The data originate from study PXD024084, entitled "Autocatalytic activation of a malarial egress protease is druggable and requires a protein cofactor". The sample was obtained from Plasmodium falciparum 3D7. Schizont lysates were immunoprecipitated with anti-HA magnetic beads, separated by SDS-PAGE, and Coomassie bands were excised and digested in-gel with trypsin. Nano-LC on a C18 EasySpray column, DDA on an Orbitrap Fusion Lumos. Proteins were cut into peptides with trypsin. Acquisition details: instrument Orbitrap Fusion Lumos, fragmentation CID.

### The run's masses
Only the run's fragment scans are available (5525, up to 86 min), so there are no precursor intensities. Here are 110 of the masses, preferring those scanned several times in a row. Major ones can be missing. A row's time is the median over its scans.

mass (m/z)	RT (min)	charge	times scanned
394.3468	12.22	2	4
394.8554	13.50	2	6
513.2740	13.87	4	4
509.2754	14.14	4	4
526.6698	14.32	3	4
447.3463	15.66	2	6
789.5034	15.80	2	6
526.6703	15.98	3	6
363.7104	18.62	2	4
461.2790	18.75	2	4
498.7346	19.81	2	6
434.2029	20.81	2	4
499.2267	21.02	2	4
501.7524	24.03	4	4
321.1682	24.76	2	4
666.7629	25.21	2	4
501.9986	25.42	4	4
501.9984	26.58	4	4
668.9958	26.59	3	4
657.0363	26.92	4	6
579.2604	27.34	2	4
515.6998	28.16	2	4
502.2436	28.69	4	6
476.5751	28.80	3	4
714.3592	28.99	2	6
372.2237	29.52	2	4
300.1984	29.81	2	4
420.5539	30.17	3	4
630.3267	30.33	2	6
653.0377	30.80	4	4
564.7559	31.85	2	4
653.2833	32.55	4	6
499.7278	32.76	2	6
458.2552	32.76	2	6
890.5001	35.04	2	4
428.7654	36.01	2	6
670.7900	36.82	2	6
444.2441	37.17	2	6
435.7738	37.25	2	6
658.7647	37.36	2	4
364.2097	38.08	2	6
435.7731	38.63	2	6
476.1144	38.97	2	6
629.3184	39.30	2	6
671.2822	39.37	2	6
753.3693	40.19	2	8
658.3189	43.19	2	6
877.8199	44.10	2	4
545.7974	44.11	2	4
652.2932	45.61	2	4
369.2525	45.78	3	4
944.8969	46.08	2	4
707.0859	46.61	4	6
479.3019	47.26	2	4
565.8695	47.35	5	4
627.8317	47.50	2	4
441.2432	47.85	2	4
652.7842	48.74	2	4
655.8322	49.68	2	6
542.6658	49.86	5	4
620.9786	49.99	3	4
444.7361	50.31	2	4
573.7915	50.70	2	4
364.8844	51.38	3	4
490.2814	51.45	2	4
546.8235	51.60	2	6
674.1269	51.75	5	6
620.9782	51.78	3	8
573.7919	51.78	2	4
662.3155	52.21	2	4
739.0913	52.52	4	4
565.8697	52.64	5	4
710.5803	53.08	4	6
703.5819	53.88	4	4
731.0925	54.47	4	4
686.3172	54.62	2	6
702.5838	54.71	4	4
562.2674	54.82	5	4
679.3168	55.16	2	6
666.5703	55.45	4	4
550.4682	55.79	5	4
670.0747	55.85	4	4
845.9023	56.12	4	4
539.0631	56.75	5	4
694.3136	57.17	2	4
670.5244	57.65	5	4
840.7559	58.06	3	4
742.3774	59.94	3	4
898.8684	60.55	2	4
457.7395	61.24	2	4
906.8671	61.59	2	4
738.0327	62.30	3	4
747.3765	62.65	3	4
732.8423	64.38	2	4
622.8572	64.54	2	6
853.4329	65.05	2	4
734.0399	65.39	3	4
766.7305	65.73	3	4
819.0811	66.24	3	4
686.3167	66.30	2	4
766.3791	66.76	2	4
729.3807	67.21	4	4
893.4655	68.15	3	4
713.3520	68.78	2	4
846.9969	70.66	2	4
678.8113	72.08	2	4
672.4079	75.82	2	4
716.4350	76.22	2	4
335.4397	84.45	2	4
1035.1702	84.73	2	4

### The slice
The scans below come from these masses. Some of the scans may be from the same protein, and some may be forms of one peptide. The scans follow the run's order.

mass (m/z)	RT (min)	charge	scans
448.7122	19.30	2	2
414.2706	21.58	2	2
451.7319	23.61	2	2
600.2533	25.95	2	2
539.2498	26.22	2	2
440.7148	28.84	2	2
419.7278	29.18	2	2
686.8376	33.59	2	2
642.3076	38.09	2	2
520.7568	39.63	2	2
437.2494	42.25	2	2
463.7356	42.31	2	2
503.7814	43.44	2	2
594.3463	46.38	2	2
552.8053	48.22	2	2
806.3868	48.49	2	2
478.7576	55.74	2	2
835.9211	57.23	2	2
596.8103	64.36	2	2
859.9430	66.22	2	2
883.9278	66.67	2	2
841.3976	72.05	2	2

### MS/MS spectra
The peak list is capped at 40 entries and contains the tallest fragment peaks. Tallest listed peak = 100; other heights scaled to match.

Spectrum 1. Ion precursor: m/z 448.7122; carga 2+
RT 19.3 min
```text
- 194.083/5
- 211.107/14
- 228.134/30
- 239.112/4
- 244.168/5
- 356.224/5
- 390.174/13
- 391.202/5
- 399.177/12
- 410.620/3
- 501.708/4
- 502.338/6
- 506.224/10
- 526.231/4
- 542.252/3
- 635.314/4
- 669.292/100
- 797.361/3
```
Assigned peaks:
mz,ion
244.168,y2 +PK
669.292,y5 +YDM(ox)
797.361,y6 +Q
399.177,y6^2+
228.134,b2 +VQ
391.202,b3 +Y
506.224,b4 +D
390.174,y6-H2O^2+
211.107,b2-NH3
Proposed sequence: VQYDM(ox)PK (98%)
From: Ring-infected erythrocyte surface antigen (PF3D7_1149200, Q8IHN1)

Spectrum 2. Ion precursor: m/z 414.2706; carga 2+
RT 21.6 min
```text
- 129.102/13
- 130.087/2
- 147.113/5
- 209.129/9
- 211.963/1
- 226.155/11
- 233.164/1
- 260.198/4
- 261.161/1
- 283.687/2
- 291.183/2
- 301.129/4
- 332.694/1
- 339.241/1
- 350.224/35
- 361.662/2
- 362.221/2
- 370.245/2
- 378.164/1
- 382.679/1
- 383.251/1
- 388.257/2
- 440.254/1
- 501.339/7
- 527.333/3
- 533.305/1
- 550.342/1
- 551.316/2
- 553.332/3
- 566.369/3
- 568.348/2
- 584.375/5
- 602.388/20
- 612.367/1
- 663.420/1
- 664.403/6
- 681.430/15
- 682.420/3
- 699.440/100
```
Assigned peaks:
mz,ion
147.113,y1 +K
260.198,y2 +L
388.257,y3 +Q
501.339,y4 +I
602.388,y5 +T
699.440,y6 +P
350.224,y6^2+
226.155,b2 +KP
568.348,b5 +TIQ
681.430,b6 +L
129.102,y1-H2O
130.087,y1-NH3
370.245,y3-H2O
584.375,y5-H2O
682.420,y6-NH3
209.129,b2-NH3
551.316,b5-NH3
663.420,b6-H2O
664.403,b6-NH3
440.254,internal PTIQ
553.332,internal PTIQL
Proposed sequence: KPTIQLK (55%) / KPITQLK (45%)
More than one peptide fits the precursor and some of the fragments.
From: Cytoadherence linked asexual protein 9 (PF3D7_0935800, Q8I2G2), if the peptide is right

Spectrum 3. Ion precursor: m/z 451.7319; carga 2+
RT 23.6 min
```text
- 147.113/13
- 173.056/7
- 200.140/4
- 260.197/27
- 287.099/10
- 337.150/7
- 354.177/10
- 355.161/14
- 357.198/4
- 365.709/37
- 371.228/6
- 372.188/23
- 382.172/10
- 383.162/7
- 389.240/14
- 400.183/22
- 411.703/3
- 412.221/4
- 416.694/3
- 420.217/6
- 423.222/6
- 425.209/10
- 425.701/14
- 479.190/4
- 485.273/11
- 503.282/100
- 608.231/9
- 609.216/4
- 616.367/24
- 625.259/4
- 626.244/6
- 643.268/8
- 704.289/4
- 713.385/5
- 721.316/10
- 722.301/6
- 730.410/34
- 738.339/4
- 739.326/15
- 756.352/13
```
Assigned peaks:
mz,ion
147.113,y1 +K
260.197,y2 +I
389.240,y3 +E
503.282,y4 +N
616.367,y5 +I
730.410,y6 +N
365.709,y6^2+
423.222,y7^2+ +D
173.056,b2 +GD
287.099,b3 +N
400.183,b4 +I
643.268,b6 +NE
756.352,b7 +I
371.228,y3-H2O
485.273,y4-H2O
713.385,y6-NH3
357.198,y6-NH3^2+
382.172,b4-H2O
625.259,b6-H2O
626.244,b6-NH3
738.339,b7-H2O
739.326,b7-NH3
372.188,a4
Proposed sequence: GDNINEIK (99%)
From: Cytoadherence linked asexual protein 9 (PF3D7_0935800, Q8I2G2)

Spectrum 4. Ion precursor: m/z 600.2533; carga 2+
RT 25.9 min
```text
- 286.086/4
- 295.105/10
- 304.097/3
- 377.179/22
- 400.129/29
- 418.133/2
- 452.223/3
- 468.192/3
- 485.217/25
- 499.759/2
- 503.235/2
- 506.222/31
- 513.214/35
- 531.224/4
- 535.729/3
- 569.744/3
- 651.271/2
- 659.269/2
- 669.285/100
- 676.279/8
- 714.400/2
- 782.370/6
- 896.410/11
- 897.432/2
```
Assigned peaks:
mz,ion
377.179,y3 +SDR
506.222,y4 +E
669.285,y5 +Y
782.370,y6 +I
896.410,y7 +N
304.097,b2 +E(me)C(cam)
531.224,b4 +NI
651.271,y5-H2O
286.086,b2-H2O
400.129,b3-H2O
513.214,b4-H2O
676.279,b5-H2O
Proposed sequence: E(me)C(cam)NIYESDR (90%)
From: Cytoadherence linked asexual protein 9 (PF3D7_0935800, Q8I2G2)

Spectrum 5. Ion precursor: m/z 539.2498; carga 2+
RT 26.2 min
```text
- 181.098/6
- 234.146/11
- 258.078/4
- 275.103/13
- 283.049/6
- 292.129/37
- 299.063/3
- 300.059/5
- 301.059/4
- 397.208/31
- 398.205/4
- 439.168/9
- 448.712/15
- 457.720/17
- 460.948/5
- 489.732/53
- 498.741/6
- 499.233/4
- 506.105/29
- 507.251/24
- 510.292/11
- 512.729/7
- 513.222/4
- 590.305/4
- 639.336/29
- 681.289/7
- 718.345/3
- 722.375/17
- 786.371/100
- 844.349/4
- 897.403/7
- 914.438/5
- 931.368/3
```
Assigned peaks:
mz,ion
234.146,y2 +SK
397.208,y3 +Y
510.292,y4 +L
639.336,y5 +E
786.371,y6 +M(ox)
914.438,y7 +Q
457.720,y7^2+
292.129,b2 +YQ
439.168,b3 +M(ox)
681.289,b5 +EL
844.349,b6 +Y
722.375,y6-CH4SO
897.403,y7-NH3
448.712,y7-H2O^2+
275.103,b2-NH3
507.251,prec-CH4SO^2+
Proposed sequence: YQM(ox)ELYSK (99%)
From: Cytoadherence linked asexual protein 9 (PF3D7_0935800, Q8I2G2)

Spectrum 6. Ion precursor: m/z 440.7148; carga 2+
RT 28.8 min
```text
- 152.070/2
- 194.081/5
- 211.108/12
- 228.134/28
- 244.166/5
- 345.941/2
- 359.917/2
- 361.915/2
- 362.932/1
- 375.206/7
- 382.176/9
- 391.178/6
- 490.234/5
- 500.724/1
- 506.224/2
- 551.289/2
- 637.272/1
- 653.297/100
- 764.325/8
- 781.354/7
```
Compared with scan 1, the neutral mass is about 15.99 Da lighter. The peaks in common include scan 1's b2, b4 and y2. Shifted by that mass, divided by the ion's charge: scan 1's y5 to 653.297, y6 to 781.354, y6^2+ to 391.178.
Assigned peaks:
mz,ion
244.166,y2 +PK
375.206,y3 +M
490.234,y4 +D
653.297,y5 +Y
781.354,y6 +Q
391.178,y6^2+
228.134,b2 +VQ
506.224,b4 +YD
764.325,y6-NH3
382.176,y6-H2O^2+
211.108,b2-NH3
Proposed sequence: VQYDMPK (99%)
From: Ring-infected erythrocyte surface antigen (PF3D7_1149200, Q8IHN1)

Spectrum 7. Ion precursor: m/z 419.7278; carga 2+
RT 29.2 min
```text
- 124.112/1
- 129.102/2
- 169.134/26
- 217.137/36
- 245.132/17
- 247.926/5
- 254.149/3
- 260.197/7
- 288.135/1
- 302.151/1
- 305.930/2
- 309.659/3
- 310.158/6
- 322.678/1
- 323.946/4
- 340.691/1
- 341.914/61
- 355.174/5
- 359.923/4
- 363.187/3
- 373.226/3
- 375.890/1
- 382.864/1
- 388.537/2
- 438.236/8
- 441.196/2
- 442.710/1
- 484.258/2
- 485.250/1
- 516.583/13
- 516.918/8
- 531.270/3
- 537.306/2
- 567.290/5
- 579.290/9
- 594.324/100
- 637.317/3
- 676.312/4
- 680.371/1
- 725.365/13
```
Assigned peaks:
mz,ion
438.236,y3 +YQK
537.306,y4 +V
594.324,y5 +G
725.365,y6 +M
363.187,y6^2+
245.132,b2 +IM
302.151,b3 +G
129.102,y1-H2O
217.137,a2
288.135,internal MGV
Proposed sequence: IMGVYQK (90%)
From: Ring-infected erythrocyte surface antigen (PF3D7_1149200, Q8IHN1)

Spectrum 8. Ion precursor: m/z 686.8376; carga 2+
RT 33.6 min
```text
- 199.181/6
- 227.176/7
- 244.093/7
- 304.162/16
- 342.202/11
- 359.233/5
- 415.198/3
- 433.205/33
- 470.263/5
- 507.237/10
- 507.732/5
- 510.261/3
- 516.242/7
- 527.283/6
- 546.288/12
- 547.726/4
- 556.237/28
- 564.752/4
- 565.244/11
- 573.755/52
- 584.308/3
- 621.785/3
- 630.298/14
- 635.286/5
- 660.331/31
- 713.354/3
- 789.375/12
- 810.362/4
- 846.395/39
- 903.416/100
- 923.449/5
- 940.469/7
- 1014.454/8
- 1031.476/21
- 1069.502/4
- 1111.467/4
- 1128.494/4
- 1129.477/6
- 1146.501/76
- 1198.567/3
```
Assigned peaks:
mz,ion
304.162,y2 +ER
433.205,y3 +E
546.288,y4 +L
660.331,y5 +N
789.375,y6 +E
846.395,y7 +G
903.416,y8 +G
1031.476,y9 +Q
516.242,y9^2+
1146.501,y10 +D
573.755,y10^2+
630.298,y11^2+ +I
227.176,b2 +LI
342.202,b3 +D
470.263,b4 +Q
527.283,b5 +G
584.308,b6 +G
713.354,b7 +E
940.469,b9 +NL
1198.567,b11 +EE
415.198,y3-H2O
1014.454,y9-NH3
507.237,y9-H2O^2+
507.732,y9-NH3^2+
1128.494,y10-H2O
1129.477,y10-NH3
564.752,y10-H2O^2+
565.244,y10-NH3^2+
621.785,y11-NH3^2+
510.261,b5-NH3
810.362,b8-NH3
923.449,b9-NH3
199.181,a2
244.093,internal DQ
Proposed sequence: LIDQGGENLEER (99%)
From: Ring-infected erythrocyte surface antigen (PF3D7_0102200, Q8I0U6)

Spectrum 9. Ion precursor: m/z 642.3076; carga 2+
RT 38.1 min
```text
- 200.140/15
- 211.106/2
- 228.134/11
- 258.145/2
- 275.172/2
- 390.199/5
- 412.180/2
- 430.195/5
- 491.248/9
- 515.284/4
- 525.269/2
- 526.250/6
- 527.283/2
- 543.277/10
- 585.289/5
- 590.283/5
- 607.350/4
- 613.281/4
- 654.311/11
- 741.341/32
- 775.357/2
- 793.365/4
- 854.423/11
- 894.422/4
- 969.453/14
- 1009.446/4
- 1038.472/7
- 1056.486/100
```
Assigned peaks:
mz,ion
275.172,y2 +QK
390.199,y3 +D
491.248,y4 +T
654.311,y5 +Y
741.341,y6 +S
854.423,y7 +L
969.453,y8 +D
1056.486,y9 +S
585.289,y10^2+ +I
228.134,b2 +NI
430.195,b4 +SD
543.277,b5 +L
793.365,b7 +SY
894.422,b8 +T
1009.446,b9 +D
258.145,y2-NH3
1038.472,y9-H2O
211.106,b2-NH3
412.180,b4-H2O
525.269,b5-H2O
526.250,b5-NH3
613.281,b6-NH3
775.357,b7-H2O
200.140,a2
515.284,a5
Proposed sequence: NISDLSYTDQK (99%)
From: Ring-infected erythrocyte surface antigen (PF3D7_0102200, Q8I0U6)

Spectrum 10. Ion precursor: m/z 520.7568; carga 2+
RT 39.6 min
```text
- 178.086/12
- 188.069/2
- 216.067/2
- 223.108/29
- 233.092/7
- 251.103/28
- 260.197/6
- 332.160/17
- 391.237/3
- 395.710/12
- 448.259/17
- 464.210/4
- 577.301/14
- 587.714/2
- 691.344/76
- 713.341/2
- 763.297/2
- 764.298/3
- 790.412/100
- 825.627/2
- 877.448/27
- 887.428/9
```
Assigned peaks:
mz,ion
260.197,y2 +LK
391.237,y3 +M
448.259,y4 +G
577.301,y5 +E
691.344,y6 +N
790.412,y7 +V
395.710,y7^2+
877.448,y8 +S
251.103,b2 +YS
464.210,b4 +VN
233.092,b2-H2O
332.160,b3-H2O
764.298,b7-NH3
223.108,a2
Proposed sequence: YSVNEGMLK (99%)
From: Ring-infected erythrocyte surface antigen (PF3D7_1149200, Q8IHN1)

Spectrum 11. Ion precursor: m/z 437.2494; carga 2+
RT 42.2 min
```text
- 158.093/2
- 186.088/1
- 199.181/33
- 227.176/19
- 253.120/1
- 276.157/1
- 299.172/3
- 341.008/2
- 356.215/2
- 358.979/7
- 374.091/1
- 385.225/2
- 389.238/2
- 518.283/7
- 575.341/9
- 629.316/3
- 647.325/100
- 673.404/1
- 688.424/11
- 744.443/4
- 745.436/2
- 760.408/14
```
Assigned peaks:
mz,ion
276.157,y2 +EK
389.238,y3 +L
518.283,y4 +E
647.325,y5 +E
760.408,y6 +L
227.176,b2 +LL
356.215,b3 +E
629.316,y5-H2O
199.181,a2
Proposed sequence: LLEELEK (99%)
From: Cytoadherence linked asexual protein 9 (PF3D7_0935800, Q8I2G2)

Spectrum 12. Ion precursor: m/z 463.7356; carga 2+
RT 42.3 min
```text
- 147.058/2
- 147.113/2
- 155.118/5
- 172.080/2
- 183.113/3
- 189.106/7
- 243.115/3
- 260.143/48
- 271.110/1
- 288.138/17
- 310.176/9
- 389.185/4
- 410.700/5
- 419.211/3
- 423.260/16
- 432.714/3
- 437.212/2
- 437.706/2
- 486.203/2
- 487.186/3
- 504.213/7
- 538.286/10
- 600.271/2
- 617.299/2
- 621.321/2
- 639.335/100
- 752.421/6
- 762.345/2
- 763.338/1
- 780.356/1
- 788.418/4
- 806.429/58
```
Assigned peaks:
mz,ion
147.113,y1 +K
310.176,y2 +Y
423.260,y3 +L
538.286,y4 +D
389.185,b3 +QM(ox)L
504.213,b4 +D
617.299,b5 +L
780.356,b6 +Y
486.203,b4-H2O
487.186,b4-NH3
600.271,b5-NH3
762.345,b6-H2O
763.338,b6-NH3
Proposed sequence: QM(ox)LDLYK (60%) / something unlisted (40%)

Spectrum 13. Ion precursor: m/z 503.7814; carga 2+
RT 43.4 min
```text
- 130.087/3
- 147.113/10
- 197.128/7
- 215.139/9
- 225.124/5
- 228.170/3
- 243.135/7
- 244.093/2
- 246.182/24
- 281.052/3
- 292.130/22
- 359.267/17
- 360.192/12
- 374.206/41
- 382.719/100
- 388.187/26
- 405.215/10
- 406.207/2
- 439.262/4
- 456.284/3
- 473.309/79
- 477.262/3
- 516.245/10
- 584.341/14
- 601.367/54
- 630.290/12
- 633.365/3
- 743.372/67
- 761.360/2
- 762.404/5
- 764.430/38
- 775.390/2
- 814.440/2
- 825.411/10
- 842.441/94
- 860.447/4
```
Assigned peaks:
mz,ion
147.113,y1 +K
246.182,y2 +V
359.267,y3 +L
473.309,y4 +N
601.367,y5 +Q
764.430,y6 +Y
382.719,y6^2+
439.262,y7^2+ +L
243.135,b2 +EL
860.447,b7
130.087,y1-NH3
228.170,y2-H2O
456.284,y4-NH3
584.341,y5-NH3
374.206,y6-NH3^2+
225.124,b2-H2O
388.187,b3-H2O
516.245,b4-H2O
630.290,b5-H2O
743.372,b6-H2O
842.441,b7-H2O
215.139,a2
292.130,internal YQ
405.215,internal LYQ
Proposed sequence: ELYQNLVK (99%)
From: Cytoadherence linked asexual protein 9 (PF3D7_0935800, Q8I2G2)

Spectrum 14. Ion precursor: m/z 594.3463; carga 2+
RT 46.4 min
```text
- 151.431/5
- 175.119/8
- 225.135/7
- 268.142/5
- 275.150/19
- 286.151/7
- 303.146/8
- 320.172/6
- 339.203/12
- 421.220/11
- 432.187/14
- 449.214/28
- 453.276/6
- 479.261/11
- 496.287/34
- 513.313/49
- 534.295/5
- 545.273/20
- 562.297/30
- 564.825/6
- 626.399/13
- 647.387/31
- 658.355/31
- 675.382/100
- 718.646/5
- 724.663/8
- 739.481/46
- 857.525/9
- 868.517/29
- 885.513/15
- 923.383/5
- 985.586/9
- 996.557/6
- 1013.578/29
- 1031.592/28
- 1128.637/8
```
Assigned peaks:
mz,ion
175.119,y1 +R
513.313,y4 +PLQ
626.399,y5 +I
739.481,y6 +L
868.517,y7 +E
1031.592,y8 +Y
320.172,b2 +RY
449.214,b3 +E
562.297,b4 +L
675.382,b5 +I
885.513,b7 +PL
1013.578,b8 +Q
286.151,y2-NH3
496.287,y4-NH3
303.146,b2-NH3
432.187,b3-NH3
545.273,b4-NH3
658.355,b5-NH3
996.557,b8-NH3
421.220,a3
647.387,a5
857.525,a7
985.586,a8
339.203,internal PLQ
Proposed sequence: RYELIPLQR (99%)
From: Cytoadherence linked asexual protein 9 (PF3D7_0935800, Q8I2G2)

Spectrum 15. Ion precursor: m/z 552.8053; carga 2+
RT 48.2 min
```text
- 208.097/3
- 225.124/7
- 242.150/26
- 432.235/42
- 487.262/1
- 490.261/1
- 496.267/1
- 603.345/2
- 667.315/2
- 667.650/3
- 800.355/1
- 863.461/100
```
Assigned peaks:
mz,ion
490.261,y4
603.345,y5 +I
863.461,y7 +PY
432.235,y7^2+
496.267,y8^2+ +Q
242.150,b2 +LQ
487.262,y8-H2O^2+
225.124,b2-NH3
Proposed sequence: LQPYIDSIR (99%)
From: Ring-infected erythrocyte surface antigen (PF3D7_1149200, Q8IHN1)

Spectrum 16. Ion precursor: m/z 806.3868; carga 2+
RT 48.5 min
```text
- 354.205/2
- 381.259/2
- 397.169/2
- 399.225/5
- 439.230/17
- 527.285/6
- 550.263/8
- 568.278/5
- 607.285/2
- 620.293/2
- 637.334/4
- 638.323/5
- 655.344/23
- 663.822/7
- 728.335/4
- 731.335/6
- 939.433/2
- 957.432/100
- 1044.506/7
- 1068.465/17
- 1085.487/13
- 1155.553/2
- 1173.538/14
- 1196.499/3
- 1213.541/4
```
Assigned peaks:
mz,ion
439.230,y4
568.278,y5 +E
731.335,y6 +Y
957.432,y8 +PE
1085.487,y9 +Q
1213.541,y10 +Q
607.285,y10^2+
663.822,y11^2+ +L
728.335,y12^2+ +E
399.225,b4
527.285,b5 +Q
655.344,b6 +Q
1044.506,b9 +PEY
1173.538,b10 +E
550.263,y5-H2O
939.433,y8-H2O
1068.465,y9-NH3
1196.499,y10-NH3
637.334,b6-H2O
638.323,b6-NH3
1155.553,b10-H2O
Proposed sequence: GVELQQPEYEPSVH (99%)
From: Cytoadherence linked asexual protein 9 (PF3D7_0935800, Q8I2G2)

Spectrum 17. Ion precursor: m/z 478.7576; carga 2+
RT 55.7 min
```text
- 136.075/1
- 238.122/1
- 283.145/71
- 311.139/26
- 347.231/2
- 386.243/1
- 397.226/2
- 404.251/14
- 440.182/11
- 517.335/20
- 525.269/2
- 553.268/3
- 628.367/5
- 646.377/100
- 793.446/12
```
Assigned peaks:
mz,ion
347.231,y3 +SLK
404.251,y4 +G
517.335,y5 +I
646.377,y6 +E
793.446,y7 +F
397.226,y7^2+
311.139,b2 +YF
440.182,b3 +E
553.268,b4 +I
386.243,y4-H2O
628.367,y6-H2O
283.145,a2
525.269,a4
136.075,imm(Y)
Proposed sequence: YFEIGSLK (99%)
From: Cytoadherence linked asexual protein 9 (PF3D7_0935800, Q8I2G2)

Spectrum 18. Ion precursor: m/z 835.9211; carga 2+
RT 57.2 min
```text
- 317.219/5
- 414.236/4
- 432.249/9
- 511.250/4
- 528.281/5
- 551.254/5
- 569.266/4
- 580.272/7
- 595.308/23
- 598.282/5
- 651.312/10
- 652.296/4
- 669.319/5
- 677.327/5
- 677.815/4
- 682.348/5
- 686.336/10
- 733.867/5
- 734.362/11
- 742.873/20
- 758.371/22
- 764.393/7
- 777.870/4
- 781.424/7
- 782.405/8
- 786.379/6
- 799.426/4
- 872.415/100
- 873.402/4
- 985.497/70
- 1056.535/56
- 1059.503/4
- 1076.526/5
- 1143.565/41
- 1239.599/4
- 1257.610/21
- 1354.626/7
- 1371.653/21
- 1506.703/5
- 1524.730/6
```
Assigned peaks:
mz,ion
317.219,y3 +AVK
432.249,y4 +D
595.308,y5 +Y
758.371,y6 +Y
872.415,y7 +N
985.497,y8 +I
1056.535,y9 +A
1143.565,y10 +S
1257.610,y11 +N
1371.653,y12 +N
742.873,y13^2+ +I
414.236,b4
528.281,b5 +N
799.426,b8 +SAI
1076.526,b10 +NY
1239.599,b11 +Y
1354.626,b12 +D
1524.730,b14 +AV
677.327,y12-H2O^2+
677.815,y12-NH3^2+
733.867,y13-H2O^2+
734.362,y13-NH3^2+
777.870,y14-NH3^2+
511.250,b5-NH3
598.282,b6-NH3
669.319,b7-NH3
781.424,b8-H2O
782.405,b8-NH3
1059.503,b10-NH3
Proposed sequence: VSINNSAINYYDAVK (99%)
From: Ring-infected erythrocyte surface antigen (PF3D7_1149200, Q8IHN1)

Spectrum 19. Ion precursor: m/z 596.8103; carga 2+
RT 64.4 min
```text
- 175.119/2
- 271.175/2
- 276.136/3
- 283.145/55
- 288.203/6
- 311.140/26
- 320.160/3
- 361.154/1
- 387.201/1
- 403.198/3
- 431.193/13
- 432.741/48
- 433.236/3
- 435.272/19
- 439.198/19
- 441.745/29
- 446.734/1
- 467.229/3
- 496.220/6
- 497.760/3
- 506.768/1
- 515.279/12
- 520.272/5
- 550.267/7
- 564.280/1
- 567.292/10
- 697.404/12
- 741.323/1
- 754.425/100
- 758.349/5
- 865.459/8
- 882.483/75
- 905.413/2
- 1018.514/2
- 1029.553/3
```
Assigned peaks: no ion series assigned
Proposed sequence: no confident match

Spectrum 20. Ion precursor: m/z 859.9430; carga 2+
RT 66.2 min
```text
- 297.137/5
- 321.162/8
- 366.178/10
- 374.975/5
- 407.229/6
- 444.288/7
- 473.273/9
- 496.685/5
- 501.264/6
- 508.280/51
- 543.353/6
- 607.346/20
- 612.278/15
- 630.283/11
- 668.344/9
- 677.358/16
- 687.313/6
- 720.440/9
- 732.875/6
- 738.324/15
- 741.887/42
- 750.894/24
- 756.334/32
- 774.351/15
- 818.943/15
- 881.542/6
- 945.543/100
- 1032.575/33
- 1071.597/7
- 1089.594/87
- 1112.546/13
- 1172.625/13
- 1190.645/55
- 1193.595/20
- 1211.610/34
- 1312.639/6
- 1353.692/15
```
Assigned peaks:
mz,ion
407.229,y3 +LM(ox)K
508.280,y4 +T
607.346,y5 +V
720.440,y6 +I
945.543,y8 +PQ
473.273,y8^2+
1032.575,y9 +S
1089.594,y10 +G
1190.645,y11 +T
1353.692,y12 +Y
677.358,y12^2+
750.894,y13^2+ +F
366.178,b3 +FAF
630.283,b5 +YT
687.313,b6 +G
774.351,b7 +S
1112.546,b10 +PQI
1211.610,b11 +V
1312.639,b12 +T
543.353,y5-CH4SO
881.542,y8-CH4SO
1071.597,y10-H2O
1172.625,y11-H2O
668.344,y12-H2O^2+
741.887,y13-H2O^2+
612.278,b5-H2O
756.334,b7-H2O
1193.595,b11-H2O
Proposed sequence: FAFYTGSPQIVTLM(ox)K (99%)
From: Ring-infected erythrocyte surface antigen (PF3D7_1149200, Q8IHN1)

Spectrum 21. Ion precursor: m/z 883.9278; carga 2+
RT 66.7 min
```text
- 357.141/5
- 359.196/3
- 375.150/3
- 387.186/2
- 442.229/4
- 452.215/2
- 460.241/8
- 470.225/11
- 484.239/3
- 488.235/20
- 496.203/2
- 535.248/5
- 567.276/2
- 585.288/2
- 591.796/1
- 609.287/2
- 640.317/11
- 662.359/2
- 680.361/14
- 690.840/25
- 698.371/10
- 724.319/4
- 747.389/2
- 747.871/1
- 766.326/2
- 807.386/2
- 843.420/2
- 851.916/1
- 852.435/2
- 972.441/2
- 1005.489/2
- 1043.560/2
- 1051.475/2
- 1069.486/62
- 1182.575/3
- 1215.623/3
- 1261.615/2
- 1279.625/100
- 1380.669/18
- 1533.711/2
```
Assigned peaks:
mz,ion
496.203,y4
609.287,y5 +I
724.319,y6 +D
972.441,y8 +TF
1069.486,y9 +P
535.248,y9^2+
1182.575,y10 +L
591.796,y10^2+
1279.625,y11 +P
640.317,y11^2+
1380.669,y12 +T
690.840,y12^2+
747.389,y13^2+ +I
387.186,b4
488.235,b5 +T
585.288,b6 +P
698.371,b7 +L
1533.711,b14
807.386,y7-CH4SO
1005.489,y9-CH4SO
1051.475,y9-H2O
1215.623,y11-CH4SO
1261.615,y11-H2O
470.225,b5-H2O
567.276,b6-H2O
680.361,b7-H2O
460.241,a5
Proposed sequence: GTDITPLPTFDIM(ox)DSK (99%)
From: Cytoadherence linked asexual protein 9 (PF3D7_0935800, Q8I2G2)

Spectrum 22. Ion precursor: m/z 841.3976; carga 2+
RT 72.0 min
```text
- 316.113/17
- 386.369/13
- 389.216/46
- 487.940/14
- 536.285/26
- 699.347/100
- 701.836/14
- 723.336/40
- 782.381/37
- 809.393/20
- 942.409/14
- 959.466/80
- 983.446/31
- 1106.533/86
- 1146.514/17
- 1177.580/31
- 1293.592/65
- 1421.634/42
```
Assigned peaks:
mz,ion
389.216,y3 +NQK
536.285,y4 +F
699.347,y5 +Y
959.466,y7 +LM(ox)
1106.533,y8 +F
1177.580,y9 +A
1421.634,y11 +DE
723.336,b6
983.446,b8 +LM(ox)
1146.514,b9 +Y
1293.592,b10 +F
782.381,y6-CH4SO
316.113,internal DEA
Proposed sequence: FIDEAFLM(ox)YFNQK (99%)
From: Cytoadherence linked asexual protein 9 (PF3D7_0935800, Q8I2G2)

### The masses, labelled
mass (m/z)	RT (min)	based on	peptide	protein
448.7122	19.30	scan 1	VQYDM(ox)PK	Ring-infected erythrocyte surface antigen (Q8IHN1)
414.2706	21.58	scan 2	KPTIQLK (uncertain)	Cytoadherence linked asexual protein 9 (Q8I2G2), if the peptide is right
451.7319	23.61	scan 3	GDNINEIK	Cytoadherence linked asexual protein 9 (Q8I2G2)
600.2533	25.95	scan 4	E(me)C(cam)NIYESDR	Cytoadherence linked asexual protein 9 (Q8I2G2)
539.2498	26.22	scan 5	YQM(ox)ELYSK	Cytoadherence linked asexual protein 9 (Q8I2G2)
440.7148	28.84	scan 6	VQYDMPK	Ring-infected erythrocyte surface antigen (Q8IHN1)
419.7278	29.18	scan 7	IMGVYQK	Ring-infected erythrocyte surface antigen (Q8IHN1)
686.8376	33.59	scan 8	LIDQGGENLEER	Ring-infected erythrocyte surface antigen (Q8I0U6)
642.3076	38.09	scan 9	NISDLSYTDQK	Ring-infected erythrocyte surface antigen (Q8I0U6)
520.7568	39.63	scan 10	YSVNEGMLK	Ring-infected erythrocyte surface antigen (Q8IHN1)
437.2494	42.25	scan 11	LLEELEK	Cytoadherence linked asexual protein 9 (Q8I2G2)
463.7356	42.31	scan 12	QM(ox)LDLYK (uncertain)	-
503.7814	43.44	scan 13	ELYQNLVK	Cytoadherence linked asexual protein 9 (Q8I2G2)
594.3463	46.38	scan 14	RYELIPLQR	Cytoadherence linked asexual protein 9 (Q8I2G2)
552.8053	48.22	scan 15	LQPYIDSIR	Ring-infected erythrocyte surface antigen (Q8IHN1)
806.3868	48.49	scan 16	GVELQQPEYEPSVH	Cytoadherence linked asexual protein 9 (Q8I2G2)
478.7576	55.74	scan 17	YFEIGSLK	Cytoadherence linked asexual protein 9 (Q8I2G2)
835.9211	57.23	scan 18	VSINNSAINYYDAVK	Ring-infected erythrocyte surface antigen (Q8IHN1)
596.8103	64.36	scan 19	not assigned	-
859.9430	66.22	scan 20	FAFYTGSPQIVTLM(ox)K	Ring-infected erythrocyte surface antigen (Q8IHN1)
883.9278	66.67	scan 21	GTDITPLPTFDIM(ox)DSK	Cytoadherence linked asexual protein 9 (Q8I2G2)
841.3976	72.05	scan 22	FIDEAFLM(ox)YFNQK	Cytoadherence linked asexual protein 9 (Q8I2G2)

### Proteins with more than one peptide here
- Scans 1, 6, 7, 10, 15, 18 and 20: 6 peptides of Ring-infected erythrocyte surface antigen (PF3D7_1149200, Q8IHN1). These scans cover residues 222-228, 381-395, 605-613, 661-675, 697-703 and 717-725 of its 1090 residues.
- Scans 3, 4, 5, 11, 13, 14, 16, 17, 21 and 22: 10 peptides of Cytoadherence linked asexual protein 9 (PF3D7_0935800, Q8I2G2). These scans cover residues 27-34, 276-283, 347-354, 385-393, 491-498, 655-661, 763-775, 1146-1159, 1270-1285 and 1326-1334 of its 1340 residues. Scan 2 may belong here too.
- Scans 8 and 9: 2 peptides of Ring-infected erythrocyte surface antigen (PF3D7_0102200, Q8I0U6). These scans cover residues 242-253 and 777-787 of its 1085 residues.